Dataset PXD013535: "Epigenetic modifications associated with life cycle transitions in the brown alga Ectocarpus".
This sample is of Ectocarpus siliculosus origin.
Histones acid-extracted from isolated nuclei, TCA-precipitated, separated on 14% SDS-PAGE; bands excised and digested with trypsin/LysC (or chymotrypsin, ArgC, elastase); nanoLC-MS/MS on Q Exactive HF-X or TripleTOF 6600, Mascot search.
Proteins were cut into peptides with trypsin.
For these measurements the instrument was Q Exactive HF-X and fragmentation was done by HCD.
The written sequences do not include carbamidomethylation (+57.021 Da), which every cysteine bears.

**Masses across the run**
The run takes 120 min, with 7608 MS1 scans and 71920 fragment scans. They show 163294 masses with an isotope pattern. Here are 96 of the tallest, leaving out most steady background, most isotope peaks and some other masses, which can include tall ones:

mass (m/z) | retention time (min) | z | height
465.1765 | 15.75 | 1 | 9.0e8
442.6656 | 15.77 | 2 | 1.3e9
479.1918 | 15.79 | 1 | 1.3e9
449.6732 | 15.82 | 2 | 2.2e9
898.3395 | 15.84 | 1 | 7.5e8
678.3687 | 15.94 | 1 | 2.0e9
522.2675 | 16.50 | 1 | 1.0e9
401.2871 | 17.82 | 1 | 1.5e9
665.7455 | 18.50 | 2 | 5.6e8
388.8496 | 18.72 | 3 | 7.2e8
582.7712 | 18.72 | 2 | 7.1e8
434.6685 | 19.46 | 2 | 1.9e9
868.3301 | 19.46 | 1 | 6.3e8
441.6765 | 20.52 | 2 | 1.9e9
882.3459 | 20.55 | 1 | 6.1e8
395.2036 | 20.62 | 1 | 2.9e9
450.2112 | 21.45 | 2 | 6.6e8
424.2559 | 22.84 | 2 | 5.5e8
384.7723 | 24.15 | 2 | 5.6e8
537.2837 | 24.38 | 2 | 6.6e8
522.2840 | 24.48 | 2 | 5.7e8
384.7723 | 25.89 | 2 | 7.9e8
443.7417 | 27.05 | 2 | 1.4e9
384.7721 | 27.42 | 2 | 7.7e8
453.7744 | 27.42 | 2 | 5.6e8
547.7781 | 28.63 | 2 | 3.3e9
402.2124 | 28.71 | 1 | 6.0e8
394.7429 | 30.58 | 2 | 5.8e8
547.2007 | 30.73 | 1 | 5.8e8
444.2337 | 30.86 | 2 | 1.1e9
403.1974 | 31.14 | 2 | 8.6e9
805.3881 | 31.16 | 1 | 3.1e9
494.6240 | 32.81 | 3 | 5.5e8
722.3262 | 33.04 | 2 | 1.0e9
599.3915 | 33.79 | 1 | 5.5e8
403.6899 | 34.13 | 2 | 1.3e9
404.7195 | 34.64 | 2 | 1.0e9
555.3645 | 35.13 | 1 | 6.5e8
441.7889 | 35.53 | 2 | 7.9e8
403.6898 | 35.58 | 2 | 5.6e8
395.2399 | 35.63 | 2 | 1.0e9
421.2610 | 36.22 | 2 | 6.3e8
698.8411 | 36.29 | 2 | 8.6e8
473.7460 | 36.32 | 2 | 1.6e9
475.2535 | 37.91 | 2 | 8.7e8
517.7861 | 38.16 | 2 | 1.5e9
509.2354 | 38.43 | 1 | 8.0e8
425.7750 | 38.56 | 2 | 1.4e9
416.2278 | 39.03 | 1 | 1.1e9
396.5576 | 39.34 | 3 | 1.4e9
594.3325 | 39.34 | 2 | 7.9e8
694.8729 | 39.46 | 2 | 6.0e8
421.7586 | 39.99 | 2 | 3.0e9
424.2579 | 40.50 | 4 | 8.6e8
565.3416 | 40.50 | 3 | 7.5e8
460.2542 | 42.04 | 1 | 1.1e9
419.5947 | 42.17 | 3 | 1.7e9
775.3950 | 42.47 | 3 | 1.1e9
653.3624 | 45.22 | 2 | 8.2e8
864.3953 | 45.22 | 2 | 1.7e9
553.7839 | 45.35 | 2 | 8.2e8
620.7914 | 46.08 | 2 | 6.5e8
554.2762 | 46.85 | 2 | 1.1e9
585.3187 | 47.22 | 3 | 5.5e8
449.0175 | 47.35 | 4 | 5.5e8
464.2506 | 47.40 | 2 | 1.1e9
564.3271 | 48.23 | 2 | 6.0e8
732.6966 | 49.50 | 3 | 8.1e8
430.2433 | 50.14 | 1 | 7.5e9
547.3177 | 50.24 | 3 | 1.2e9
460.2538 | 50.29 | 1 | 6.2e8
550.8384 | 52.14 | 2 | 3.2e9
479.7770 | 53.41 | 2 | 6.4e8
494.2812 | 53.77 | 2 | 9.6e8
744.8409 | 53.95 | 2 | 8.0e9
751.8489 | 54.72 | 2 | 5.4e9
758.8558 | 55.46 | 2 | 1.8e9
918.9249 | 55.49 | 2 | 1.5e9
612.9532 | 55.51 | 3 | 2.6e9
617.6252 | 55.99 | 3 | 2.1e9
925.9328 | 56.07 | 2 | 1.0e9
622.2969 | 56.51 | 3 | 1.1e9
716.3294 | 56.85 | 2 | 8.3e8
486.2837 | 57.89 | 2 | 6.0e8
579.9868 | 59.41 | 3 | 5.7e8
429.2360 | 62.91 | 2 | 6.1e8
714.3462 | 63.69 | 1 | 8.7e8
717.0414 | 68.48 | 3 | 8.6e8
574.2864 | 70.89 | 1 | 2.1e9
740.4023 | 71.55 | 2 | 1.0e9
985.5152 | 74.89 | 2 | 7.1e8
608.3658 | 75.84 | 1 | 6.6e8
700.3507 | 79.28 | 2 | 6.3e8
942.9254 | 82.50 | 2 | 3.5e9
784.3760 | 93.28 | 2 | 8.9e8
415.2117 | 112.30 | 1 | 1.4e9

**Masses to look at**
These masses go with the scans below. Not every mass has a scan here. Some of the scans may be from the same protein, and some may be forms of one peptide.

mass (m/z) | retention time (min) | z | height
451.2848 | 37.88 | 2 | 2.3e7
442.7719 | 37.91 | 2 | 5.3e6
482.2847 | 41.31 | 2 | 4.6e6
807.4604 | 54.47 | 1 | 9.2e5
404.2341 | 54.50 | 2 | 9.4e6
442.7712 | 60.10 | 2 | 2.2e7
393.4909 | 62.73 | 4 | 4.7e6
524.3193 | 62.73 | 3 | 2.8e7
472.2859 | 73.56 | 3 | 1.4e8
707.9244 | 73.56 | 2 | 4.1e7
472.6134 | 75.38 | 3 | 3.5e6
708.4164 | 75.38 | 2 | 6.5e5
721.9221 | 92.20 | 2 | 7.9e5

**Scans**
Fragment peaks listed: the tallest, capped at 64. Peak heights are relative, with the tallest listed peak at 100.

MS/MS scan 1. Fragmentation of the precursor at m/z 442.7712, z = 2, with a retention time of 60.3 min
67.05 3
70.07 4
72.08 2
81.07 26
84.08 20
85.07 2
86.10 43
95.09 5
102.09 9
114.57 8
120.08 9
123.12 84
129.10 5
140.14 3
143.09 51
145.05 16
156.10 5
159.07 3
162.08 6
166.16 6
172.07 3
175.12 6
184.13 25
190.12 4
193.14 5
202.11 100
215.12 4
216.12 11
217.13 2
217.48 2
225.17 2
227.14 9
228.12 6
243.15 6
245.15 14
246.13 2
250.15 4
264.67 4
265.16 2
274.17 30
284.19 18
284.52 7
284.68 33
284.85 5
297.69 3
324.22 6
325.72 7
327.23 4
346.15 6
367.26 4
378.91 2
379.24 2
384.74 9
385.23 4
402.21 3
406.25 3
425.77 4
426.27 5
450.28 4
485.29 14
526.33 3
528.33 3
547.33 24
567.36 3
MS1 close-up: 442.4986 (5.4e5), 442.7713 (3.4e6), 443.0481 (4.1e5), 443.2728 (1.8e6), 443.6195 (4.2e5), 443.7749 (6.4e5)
Peak annotations:
m/z 175.12: y1 +R
m/z 450.28: y3 +FK
m/z 547.33: y4 +P
m/z 274.17: y4++
m/z 70.07: immonium P
m/z 84.08: immonium K-NH3
m/z 86.10: immonium L/I
m/z 120.08: immonium F
Call: [Gln->pyro-Glu]-QLIPFKR
Match confidence: medium, 80%

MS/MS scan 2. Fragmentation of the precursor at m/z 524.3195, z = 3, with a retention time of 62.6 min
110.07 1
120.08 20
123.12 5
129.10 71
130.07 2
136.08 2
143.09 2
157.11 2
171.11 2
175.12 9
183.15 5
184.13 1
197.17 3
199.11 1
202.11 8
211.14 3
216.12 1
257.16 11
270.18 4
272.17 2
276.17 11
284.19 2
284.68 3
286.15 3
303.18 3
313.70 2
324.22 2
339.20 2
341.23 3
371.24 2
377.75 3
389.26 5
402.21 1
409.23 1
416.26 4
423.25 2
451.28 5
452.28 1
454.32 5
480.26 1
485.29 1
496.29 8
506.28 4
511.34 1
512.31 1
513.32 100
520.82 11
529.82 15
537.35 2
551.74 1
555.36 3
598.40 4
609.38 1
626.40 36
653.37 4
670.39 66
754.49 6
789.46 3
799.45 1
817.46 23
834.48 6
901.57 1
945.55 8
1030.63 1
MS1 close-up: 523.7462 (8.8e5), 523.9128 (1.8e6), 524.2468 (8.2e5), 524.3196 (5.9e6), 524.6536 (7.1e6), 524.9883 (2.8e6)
Peak annotations:
m/z 175.12: y1 +R
m/z 303.18: y2 +Q
m/z 416.26: y3 +I
m/z 513.32: y4 +P
m/z 257.16: y4++
m/z 626.40: y5 +L
m/z 313.70: y5++
m/z 754.49: y6 +K
m/z 377.75: y6++
m/z 901.57: y7 +F
m/z 451.28: y7++
m/z 341.23: b3 +RLA
m/z 454.32: b4 +L
m/z 555.36: b5 +T
m/z 670.39: b6 +D
m/z 817.46: b7 +F
m/z 409.23: b7++
m/z 945.55: b8 +K
m/z 529.82: b9++ +L
m/z 157.11: y1-H2O
m/z 286.15: y2-NH3
m/z 496.29: y4-NH3
m/z 609.38: y5-NH3
m/z 537.35: b5-H2O
m/z 653.37: b6-NH3
m/z 799.45: b7-H2O
m/z 520.82: b9-H2O++
m/z 789.46: a7
m/z 183.15: LP-CO internal
m/z 211.14: LP internal
m/z 276.17: FK internal
m/z 339.20: PIQ internal
m/z 389.26: FKL internal
m/z 120.08: immonium F
Call: RLALTDFKLPIQR
Match confidence: high, 99%

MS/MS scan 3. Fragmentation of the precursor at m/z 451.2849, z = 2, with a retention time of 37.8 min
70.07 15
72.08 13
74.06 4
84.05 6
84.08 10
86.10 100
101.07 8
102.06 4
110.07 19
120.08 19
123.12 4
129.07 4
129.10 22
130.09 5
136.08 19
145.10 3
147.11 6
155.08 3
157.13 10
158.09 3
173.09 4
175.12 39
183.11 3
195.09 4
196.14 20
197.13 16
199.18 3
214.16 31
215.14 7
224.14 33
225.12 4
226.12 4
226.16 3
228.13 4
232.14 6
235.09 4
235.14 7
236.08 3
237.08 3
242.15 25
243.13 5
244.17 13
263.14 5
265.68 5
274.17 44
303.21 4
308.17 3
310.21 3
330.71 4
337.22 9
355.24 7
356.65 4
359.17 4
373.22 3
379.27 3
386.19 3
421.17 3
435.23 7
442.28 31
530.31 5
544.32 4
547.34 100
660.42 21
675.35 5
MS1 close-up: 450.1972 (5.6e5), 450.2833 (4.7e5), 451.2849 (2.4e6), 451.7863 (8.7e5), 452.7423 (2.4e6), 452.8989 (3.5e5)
Peak annotations:
m/z 175.12: y1 +R
m/z 303.21: y2 +K
m/z 547.34: y4 +PF
m/z 274.17: y4++
m/z 660.42: y5 +I
m/z 330.71: y5++
m/z 242.15: b2 +QL
m/z 355.24: b3 +I
m/z 158.09: y1-NH3
m/z 530.31: y4-NH3
m/z 224.14: b2-H2O
m/z 225.12: b2-NH3
m/z 337.22: b3-H2O
m/z 101.07: a1
m/z 214.16: a2
m/z 442.28: p-H2O++
m/z 373.22: PFK internal
m/z 70.07: immonium P
m/z 84.05: immonium Q-NH3
m/z 84.08: immonium K-NH3
m/z 86.10: immonium L/I
m/z 120.08: immonium F
Call: QLIPFKR
Match confidence: fairly high, 95%

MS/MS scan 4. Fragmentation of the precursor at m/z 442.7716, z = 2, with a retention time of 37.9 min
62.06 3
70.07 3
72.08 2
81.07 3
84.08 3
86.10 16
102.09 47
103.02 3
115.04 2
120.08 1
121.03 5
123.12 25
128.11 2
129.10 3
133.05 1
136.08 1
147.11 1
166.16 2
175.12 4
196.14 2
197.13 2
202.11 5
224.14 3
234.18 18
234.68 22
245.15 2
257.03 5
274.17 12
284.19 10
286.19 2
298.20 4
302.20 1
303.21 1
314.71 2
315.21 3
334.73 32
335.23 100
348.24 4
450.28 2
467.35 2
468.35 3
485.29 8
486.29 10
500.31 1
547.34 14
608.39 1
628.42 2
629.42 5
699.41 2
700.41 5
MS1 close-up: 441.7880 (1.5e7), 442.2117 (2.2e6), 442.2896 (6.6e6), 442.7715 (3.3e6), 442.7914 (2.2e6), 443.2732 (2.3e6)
Against scan 3, the neutral mass is about 17.03 Da lighter. Shared peaks include that scan's y1, y4 and y4++.
Peak annotations:
m/z 175.12: y1 +R
m/z 450.28: y3 +FK
m/z 547.34: y4 +P
m/z 274.17: y4++
m/z 286.19: y2-NH3
m/z 197.13: a2
m/z 70.07: immonium P
m/z 84.08: immonium K-NH3
m/z 86.10: immonium L/I
m/z 120.08: immonium F
Call: [Gln->pyro-Glu]-QLIPFKR
Match confidence: fairly high, 90%

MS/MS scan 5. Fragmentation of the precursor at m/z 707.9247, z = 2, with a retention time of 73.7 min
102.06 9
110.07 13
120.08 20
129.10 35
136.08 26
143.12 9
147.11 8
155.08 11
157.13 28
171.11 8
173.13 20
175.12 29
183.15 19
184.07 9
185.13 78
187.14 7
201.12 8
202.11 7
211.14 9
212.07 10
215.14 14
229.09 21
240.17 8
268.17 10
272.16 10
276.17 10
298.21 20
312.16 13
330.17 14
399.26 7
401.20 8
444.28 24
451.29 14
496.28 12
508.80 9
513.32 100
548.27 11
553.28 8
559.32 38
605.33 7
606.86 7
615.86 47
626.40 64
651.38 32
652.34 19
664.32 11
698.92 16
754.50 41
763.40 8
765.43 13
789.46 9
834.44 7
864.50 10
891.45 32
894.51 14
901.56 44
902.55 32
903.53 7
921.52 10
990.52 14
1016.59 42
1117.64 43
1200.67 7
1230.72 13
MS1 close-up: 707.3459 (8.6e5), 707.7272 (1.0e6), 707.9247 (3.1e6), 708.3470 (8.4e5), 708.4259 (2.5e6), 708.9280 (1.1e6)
Compared with scan 2, the neutral mass is about 156.10 Da lighter. Shared peaks include scan 2's y1, y4, y5, y6, y7 and y7++. Shifted by that mass: that scan's b3 to 185.13 (b2 here), b4 to 298.21 (b3 here), b5 to 399.26 (b4 here), b8 to 789.46 (b7 here).
Peak annotations:
m/z 175.12: y1 +R
m/z 513.32: y4 +PIQ
m/z 626.40: y5 +L
m/z 754.50: y6 +K
m/z 901.56: y7 +F
m/z 451.29: y7++
m/z 1016.59: y8 +D
m/z 508.80: y8++
m/z 1117.64: y9 +T
m/z 559.32: y9++
m/z 1230.72: y10 +L
m/z 615.86: y10++
m/z 651.38: y11++ +A
m/z 185.13: b2 +LA
m/z 298.21: b3 +L
m/z 399.26: b4 +T
m/z 789.46: b7 +DFK
m/z 606.86: y10-H2O++
m/z 157.13: a2
m/z 698.92: p-H2O++
m/z 183.15: LP-CO internal
m/z 187.14: LT-CO internal
m/z 211.14: LP internal
m/z 215.14: LT internal
m/z 276.17: FK internal
m/z 312.16: LTD-H2O internal
m/z 330.17: LTD internal
m/z 401.20: ALTD internal
m/z 120.08: immonium F
Call: LALTDFKLPIQR
Match confidence: high, 99%

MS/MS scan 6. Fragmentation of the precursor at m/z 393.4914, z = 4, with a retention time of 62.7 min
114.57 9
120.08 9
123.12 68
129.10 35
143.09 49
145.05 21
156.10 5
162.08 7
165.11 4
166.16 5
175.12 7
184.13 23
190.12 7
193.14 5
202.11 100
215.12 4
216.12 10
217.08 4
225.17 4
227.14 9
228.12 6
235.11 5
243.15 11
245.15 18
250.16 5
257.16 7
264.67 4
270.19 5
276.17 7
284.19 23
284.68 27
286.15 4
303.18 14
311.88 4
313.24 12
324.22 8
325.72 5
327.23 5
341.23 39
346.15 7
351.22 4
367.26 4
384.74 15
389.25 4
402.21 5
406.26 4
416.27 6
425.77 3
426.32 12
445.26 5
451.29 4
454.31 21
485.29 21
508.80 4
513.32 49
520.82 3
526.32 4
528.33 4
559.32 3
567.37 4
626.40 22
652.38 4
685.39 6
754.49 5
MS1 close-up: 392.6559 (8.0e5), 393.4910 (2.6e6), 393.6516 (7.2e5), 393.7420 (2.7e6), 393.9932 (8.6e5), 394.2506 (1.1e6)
The same neutral mass as scan 2, at another charge and at about the same time. The peaks in common include that scan's b4, y1, y2, y4, y4++, y5, y6 and y7++.
Peak annotations:
m/z 175.12: y1 +R
m/z 303.18: y2 +Q
m/z 513.32: y4 +PI
m/z 257.16: y4++
m/z 626.40: y5 +L
m/z 754.49: y6 +K
m/z 451.29: y7++ +F
m/z 508.80: y8++ +D
m/z 559.32: y9++ +T
m/z 270.19: b2 +RL
m/z 341.23: b3 +A
m/z 454.31: b4 +L
m/z 286.15: y2-NH3
m/z 652.38: b6-H2O
m/z 520.82: b9-H2O++
m/z 313.24: a3
m/z 120.08: immonium F
Call: RLALTDFKLPIQR
Match confidence: high, 99%

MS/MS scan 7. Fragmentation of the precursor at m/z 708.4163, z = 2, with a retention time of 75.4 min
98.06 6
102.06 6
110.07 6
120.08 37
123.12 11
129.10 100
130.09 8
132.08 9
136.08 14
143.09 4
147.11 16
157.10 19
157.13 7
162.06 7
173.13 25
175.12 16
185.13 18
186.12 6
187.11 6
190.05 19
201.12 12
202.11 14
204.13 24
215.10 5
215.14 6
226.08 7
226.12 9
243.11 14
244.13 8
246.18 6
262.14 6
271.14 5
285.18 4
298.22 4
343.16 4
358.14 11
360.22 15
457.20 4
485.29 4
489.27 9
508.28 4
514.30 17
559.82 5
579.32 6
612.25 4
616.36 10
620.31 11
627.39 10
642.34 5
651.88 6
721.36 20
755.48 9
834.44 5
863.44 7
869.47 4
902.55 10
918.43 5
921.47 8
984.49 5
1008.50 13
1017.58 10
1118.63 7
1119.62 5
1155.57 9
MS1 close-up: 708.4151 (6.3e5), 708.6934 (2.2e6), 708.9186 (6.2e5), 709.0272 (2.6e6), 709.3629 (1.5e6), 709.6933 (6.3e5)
Compared with scan 5, this peptide measures about 0.98 Da heavier. Shared peaks include that scan's b2, b3 and y1. Moved by the same mass: that scan's y4 to 514.30, y5 to 627.39, y6 to 755.48, y8 to 1017.58, y9 to 1118.63.
Peak annotations:
m/z 175.12: y1 +R
m/z 514.30: y4 +PIQ[Deamidated]
m/z 627.39: y5 +L
m/z 755.48: y6 +K
m/z 1017.58: y8 +DF
m/z 1118.63: y9 +T
m/z 559.82: y9++
m/z 616.36: y10++ +L
m/z 651.88: y11++ +A
m/z 185.13: b2 +LA
m/z 298.22: b3 +L
m/z 902.55: b8
m/z 157.13: a2
m/z 120.08: immonium F
Call: LALTDFKLPIQ[Deamidated]R
Match confidence: fairly high, 95%

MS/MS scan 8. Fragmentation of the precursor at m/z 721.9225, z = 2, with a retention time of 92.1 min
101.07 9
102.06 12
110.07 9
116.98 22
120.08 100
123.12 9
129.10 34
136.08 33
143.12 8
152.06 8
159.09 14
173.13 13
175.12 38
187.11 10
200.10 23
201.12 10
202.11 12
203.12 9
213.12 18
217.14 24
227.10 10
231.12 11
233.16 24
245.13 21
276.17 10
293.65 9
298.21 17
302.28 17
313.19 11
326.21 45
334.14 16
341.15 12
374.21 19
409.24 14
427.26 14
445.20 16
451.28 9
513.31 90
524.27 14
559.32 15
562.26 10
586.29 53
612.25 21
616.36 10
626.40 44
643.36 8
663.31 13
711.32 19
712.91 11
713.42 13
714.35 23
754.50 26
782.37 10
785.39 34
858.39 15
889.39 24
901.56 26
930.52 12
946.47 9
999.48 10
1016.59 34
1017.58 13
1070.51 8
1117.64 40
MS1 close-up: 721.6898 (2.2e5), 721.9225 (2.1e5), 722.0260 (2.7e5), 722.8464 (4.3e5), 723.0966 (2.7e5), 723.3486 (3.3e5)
Relative to scan 5, the neutral mass is about 28.00 Da heavier. The peaks in common include scan 5's y4, y5, y6, y7, y7++, y8, y9 and y9++. Moved by the same mass: that scan's b2 to 213.12, b3 to 326.21, b4 to 427.26.
Peak annotations:
m/z 175.12: y1 +R
m/z 513.31: y4 +PIQ
m/z 626.40: y5 +L
m/z 754.50: y6 +K
m/z 901.56: y7 +F
m/z 451.28: y7++
m/z 1016.59: y8 +D
m/z 1117.64: y9 +T
m/z 559.32: y9++
m/z 213.12: b2 +[Formyl]-LA
m/z 326.21: b3 +L
m/z 427.26: b4 +T
m/z 930.52: b8
m/z 409.24: b4-H2O
m/z 524.27: b5-H2O
m/z 298.21: a3
m/z 712.91: p-H2O++
m/z 713.42: p-NH3++
m/z 276.17: FK internal
m/z 101.07: immonium Q
m/z 120.08: immonium F
Call: [Formyl]-LALTDFKLPIQR
Match confidence: fairly high, 90%

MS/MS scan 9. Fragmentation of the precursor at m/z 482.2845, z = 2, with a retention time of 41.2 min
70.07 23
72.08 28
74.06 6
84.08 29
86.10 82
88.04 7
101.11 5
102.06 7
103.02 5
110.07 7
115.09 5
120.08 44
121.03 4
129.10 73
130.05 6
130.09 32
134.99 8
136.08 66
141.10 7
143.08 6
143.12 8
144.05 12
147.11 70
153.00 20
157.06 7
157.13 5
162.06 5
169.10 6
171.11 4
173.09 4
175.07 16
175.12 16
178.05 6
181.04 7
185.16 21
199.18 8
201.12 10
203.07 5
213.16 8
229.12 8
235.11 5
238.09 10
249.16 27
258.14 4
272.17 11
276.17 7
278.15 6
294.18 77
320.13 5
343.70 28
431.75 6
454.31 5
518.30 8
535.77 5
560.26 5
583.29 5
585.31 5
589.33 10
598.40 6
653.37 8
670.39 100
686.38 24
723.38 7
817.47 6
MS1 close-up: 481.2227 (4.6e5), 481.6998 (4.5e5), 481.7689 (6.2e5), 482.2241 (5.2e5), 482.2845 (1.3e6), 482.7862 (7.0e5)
Against scan 2, this peptide measures about 607.38 Da lighter. The peaks in common include scan 2's b4, b6 and b7. Moved by the same mass: scan 2's y6 to 147.11 (y1 here), y7 to 294.18 (y2 here).
Peak annotations:
m/z 147.11: y1 +K
m/z 294.18: y2 +F
m/z 454.31: b4
m/z 670.39: b6 +TD
m/z 817.47: b7 +F
m/z 129.10: y1-H2O
m/z 130.09: y1-NH3
m/z 653.37: b6-NH3
m/z 74.06: immonium T
m/z 84.08: immonium K-NH3
m/z 86.10: immonium L/I
m/z 88.04: immonium D
m/z 101.11: immonium K
m/z 120.08: immonium F
Call: RLALTDFK
Match confidence: fairly high, 90%

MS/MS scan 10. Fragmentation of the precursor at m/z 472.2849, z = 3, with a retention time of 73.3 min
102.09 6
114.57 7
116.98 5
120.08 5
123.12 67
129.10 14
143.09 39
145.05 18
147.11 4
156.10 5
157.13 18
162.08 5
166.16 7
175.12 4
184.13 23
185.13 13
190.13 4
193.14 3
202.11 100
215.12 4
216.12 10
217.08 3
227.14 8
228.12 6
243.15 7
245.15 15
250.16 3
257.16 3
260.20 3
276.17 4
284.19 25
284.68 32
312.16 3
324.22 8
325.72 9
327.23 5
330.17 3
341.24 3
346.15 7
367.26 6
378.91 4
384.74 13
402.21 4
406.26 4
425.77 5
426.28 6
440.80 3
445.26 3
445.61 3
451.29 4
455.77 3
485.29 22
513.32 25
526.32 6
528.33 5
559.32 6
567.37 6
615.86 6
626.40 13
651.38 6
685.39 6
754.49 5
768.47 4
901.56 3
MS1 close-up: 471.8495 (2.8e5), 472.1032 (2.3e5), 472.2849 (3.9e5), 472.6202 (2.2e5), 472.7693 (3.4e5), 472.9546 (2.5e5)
The same neutral mass as scan 5, in a different charge state and at about the same time. The peaks in common include scan 5's y4, y5, y6, y7, y7++, y9++, y10++ and y11++.
Peak annotations:
m/z 175.12: y1 +R
m/z 513.32: y4 +PIQ
m/z 257.16: y4++
m/z 626.40: y5 +L
m/z 754.49: y6 +K
m/z 901.56: y7 +F
m/z 451.29: y7++
m/z 559.32: y9++ +TD
m/z 615.86: y10++ +L
m/z 651.38: y11++ +A
m/z 185.13: b2 +LA
m/z 157.13: a2
m/z 120.08: immonium F
Call: LALTDFKLPIQR
Match confidence: high, 99%

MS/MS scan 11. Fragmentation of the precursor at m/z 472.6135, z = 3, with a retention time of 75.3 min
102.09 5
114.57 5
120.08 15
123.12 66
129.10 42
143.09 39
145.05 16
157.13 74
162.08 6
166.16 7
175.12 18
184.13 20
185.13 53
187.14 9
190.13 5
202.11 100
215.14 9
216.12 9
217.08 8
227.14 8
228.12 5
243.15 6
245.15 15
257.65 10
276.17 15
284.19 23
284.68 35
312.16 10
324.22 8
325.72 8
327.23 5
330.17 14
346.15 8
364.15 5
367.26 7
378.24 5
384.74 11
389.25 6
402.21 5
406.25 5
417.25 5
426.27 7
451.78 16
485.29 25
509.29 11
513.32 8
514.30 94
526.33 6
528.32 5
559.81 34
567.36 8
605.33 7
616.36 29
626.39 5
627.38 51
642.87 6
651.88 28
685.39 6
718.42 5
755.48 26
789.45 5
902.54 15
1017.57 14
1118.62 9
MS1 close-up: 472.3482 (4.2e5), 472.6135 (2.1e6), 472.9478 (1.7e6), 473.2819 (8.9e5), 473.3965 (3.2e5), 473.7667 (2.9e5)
Same neutral mass as scan 7, at another charge and at about the same time. Recurring here: scan 7's y4, y5, y6, y8, y9, y9++, y10++ and y11++.
Peak annotations:
m/z 175.12: y1 +R
m/z 417.25: y3 +IQ[Deamidated]
m/z 514.30: y4 +P
m/z 257.65: y4++
m/z 627.38: y5 +L
m/z 755.48: y6 +K
m/z 378.24: y6++
m/z 1017.57: y8 +DF
m/z 509.29: y8++
m/z 1118.62: y9 +T
m/z 559.81: y9++
m/z 616.36: y10++ +L
m/z 651.88: y11++ +A
m/z 185.13: b2 +LA
m/z 789.45: b7
m/z 902.54: b8 +L
m/z 642.87: y11-H2O++
m/z 157.13: a2
m/z 187.14: LT-CO internal
m/z 215.14: LT internal
m/z 217.08: TD internal
m/z 276.17: FK internal
m/z 312.16: LTD-H2O internal
m/z 330.17: LTD internal
m/z 364.15: TDF internal
m/z 389.25: FKL internal
m/z 120.08: immonium F
Call: LALTDFKLPIQ[Deamidated]R
Match confidence: high, 98%

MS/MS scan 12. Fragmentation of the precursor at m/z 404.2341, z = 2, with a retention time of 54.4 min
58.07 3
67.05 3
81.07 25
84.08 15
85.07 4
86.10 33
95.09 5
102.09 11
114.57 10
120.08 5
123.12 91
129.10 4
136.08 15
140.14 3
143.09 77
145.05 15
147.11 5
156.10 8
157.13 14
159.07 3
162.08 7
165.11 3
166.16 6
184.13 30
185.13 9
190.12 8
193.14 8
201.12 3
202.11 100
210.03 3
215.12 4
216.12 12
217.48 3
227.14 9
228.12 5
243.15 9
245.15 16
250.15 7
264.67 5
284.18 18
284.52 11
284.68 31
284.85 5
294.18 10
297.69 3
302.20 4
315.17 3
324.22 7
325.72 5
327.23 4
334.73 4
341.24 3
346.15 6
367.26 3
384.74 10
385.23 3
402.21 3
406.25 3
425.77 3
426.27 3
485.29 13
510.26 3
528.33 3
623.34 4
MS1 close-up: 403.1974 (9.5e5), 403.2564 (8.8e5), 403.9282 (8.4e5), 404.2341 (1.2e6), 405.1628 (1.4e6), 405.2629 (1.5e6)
Compared with scan 10, the neutral mass is about 607.38 Da lighter. Recurring here: that scan's b2. Moved by the same mass: scan 10's y6 to 147.11 (y1 here), y7 to 294.18 (y2 here).
Peak annotations:
m/z 147.11: y1 +K
m/z 294.18: y2 +F
m/z 510.26: y4 +TD
m/z 623.34: y5 +L
m/z 185.13: b2 +LA
m/z 129.10: y1-H2O
m/z 157.13: a2
m/z 84.08: immonium K-NH3
m/z 86.10: immonium L/I
m/z 120.08: immonium F
Call: LALTDFK
Match confidence: fairly high, 90%

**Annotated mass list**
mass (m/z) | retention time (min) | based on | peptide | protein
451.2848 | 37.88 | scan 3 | QLIPFKR | Large ribosomal subunit protein eL14 domain-containing protein (D7FI71)
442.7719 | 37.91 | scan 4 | [Gln->pyro-Glu]-QLIPFKR | Large ribosomal subunit protein eL14 domain-containing protein (D7FI71)
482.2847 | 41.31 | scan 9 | RLALTDFK | Large ribosomal subunit protein eL14 domain-containing protein (D7FI71)
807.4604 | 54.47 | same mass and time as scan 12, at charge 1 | LALTDFK | Large ribosomal subunit protein eL14 domain-containing protein (D7FI71)
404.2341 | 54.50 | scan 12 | LALTDFK | Large ribosomal subunit protein eL14 domain-containing protein (D7FI71)
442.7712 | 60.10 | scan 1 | [Gln->pyro-Glu]-QLIPFKR (uncertain) | Large ribosomal subunit protein eL14 domain-containing protein (D7FI71), if the peptide is right
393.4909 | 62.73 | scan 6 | RLALTDFKLPIQR | Large ribosomal subunit protein eL14 domain-containing protein (D7FI71)
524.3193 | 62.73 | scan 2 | RLALTDFKLPIQR | Large ribosomal subunit protein eL14 domain-containing protein (D7FI71)
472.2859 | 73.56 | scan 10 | LALTDFKLPIQR | Large ribosomal subunit protein eL14 domain-containing protein (D7FI71)
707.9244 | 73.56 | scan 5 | LALTDFKLPIQR | Large ribosomal subunit protein eL14 domain-containing protein (D7FI71)
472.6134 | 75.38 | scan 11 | LALTDFKLPIQ[Deamidated]R | Large ribosomal subunit protein eL14 domain-containing protein (D7FI71)
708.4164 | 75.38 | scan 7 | LALTDFKLPIQ[Deamidated]R | Large ribosomal subunit protein eL14 domain-containing protein (D7FI71)
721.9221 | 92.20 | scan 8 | [Formyl]-LALTDFKLPIQR | Large ribosomal subunit protein eL14 domain-containing protein (D7FI71)

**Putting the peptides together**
- Scans 2, 3, 4, 5, 6, 7, 8, 9, 10, 11 and 12: 5 peptides of Large ribosomal subunit protein eL14 domain-containing protein (Esi_0118_0023, D7FI71). These scans cover residues 48-66 of its 134 residues. Scan 1 may belong here too.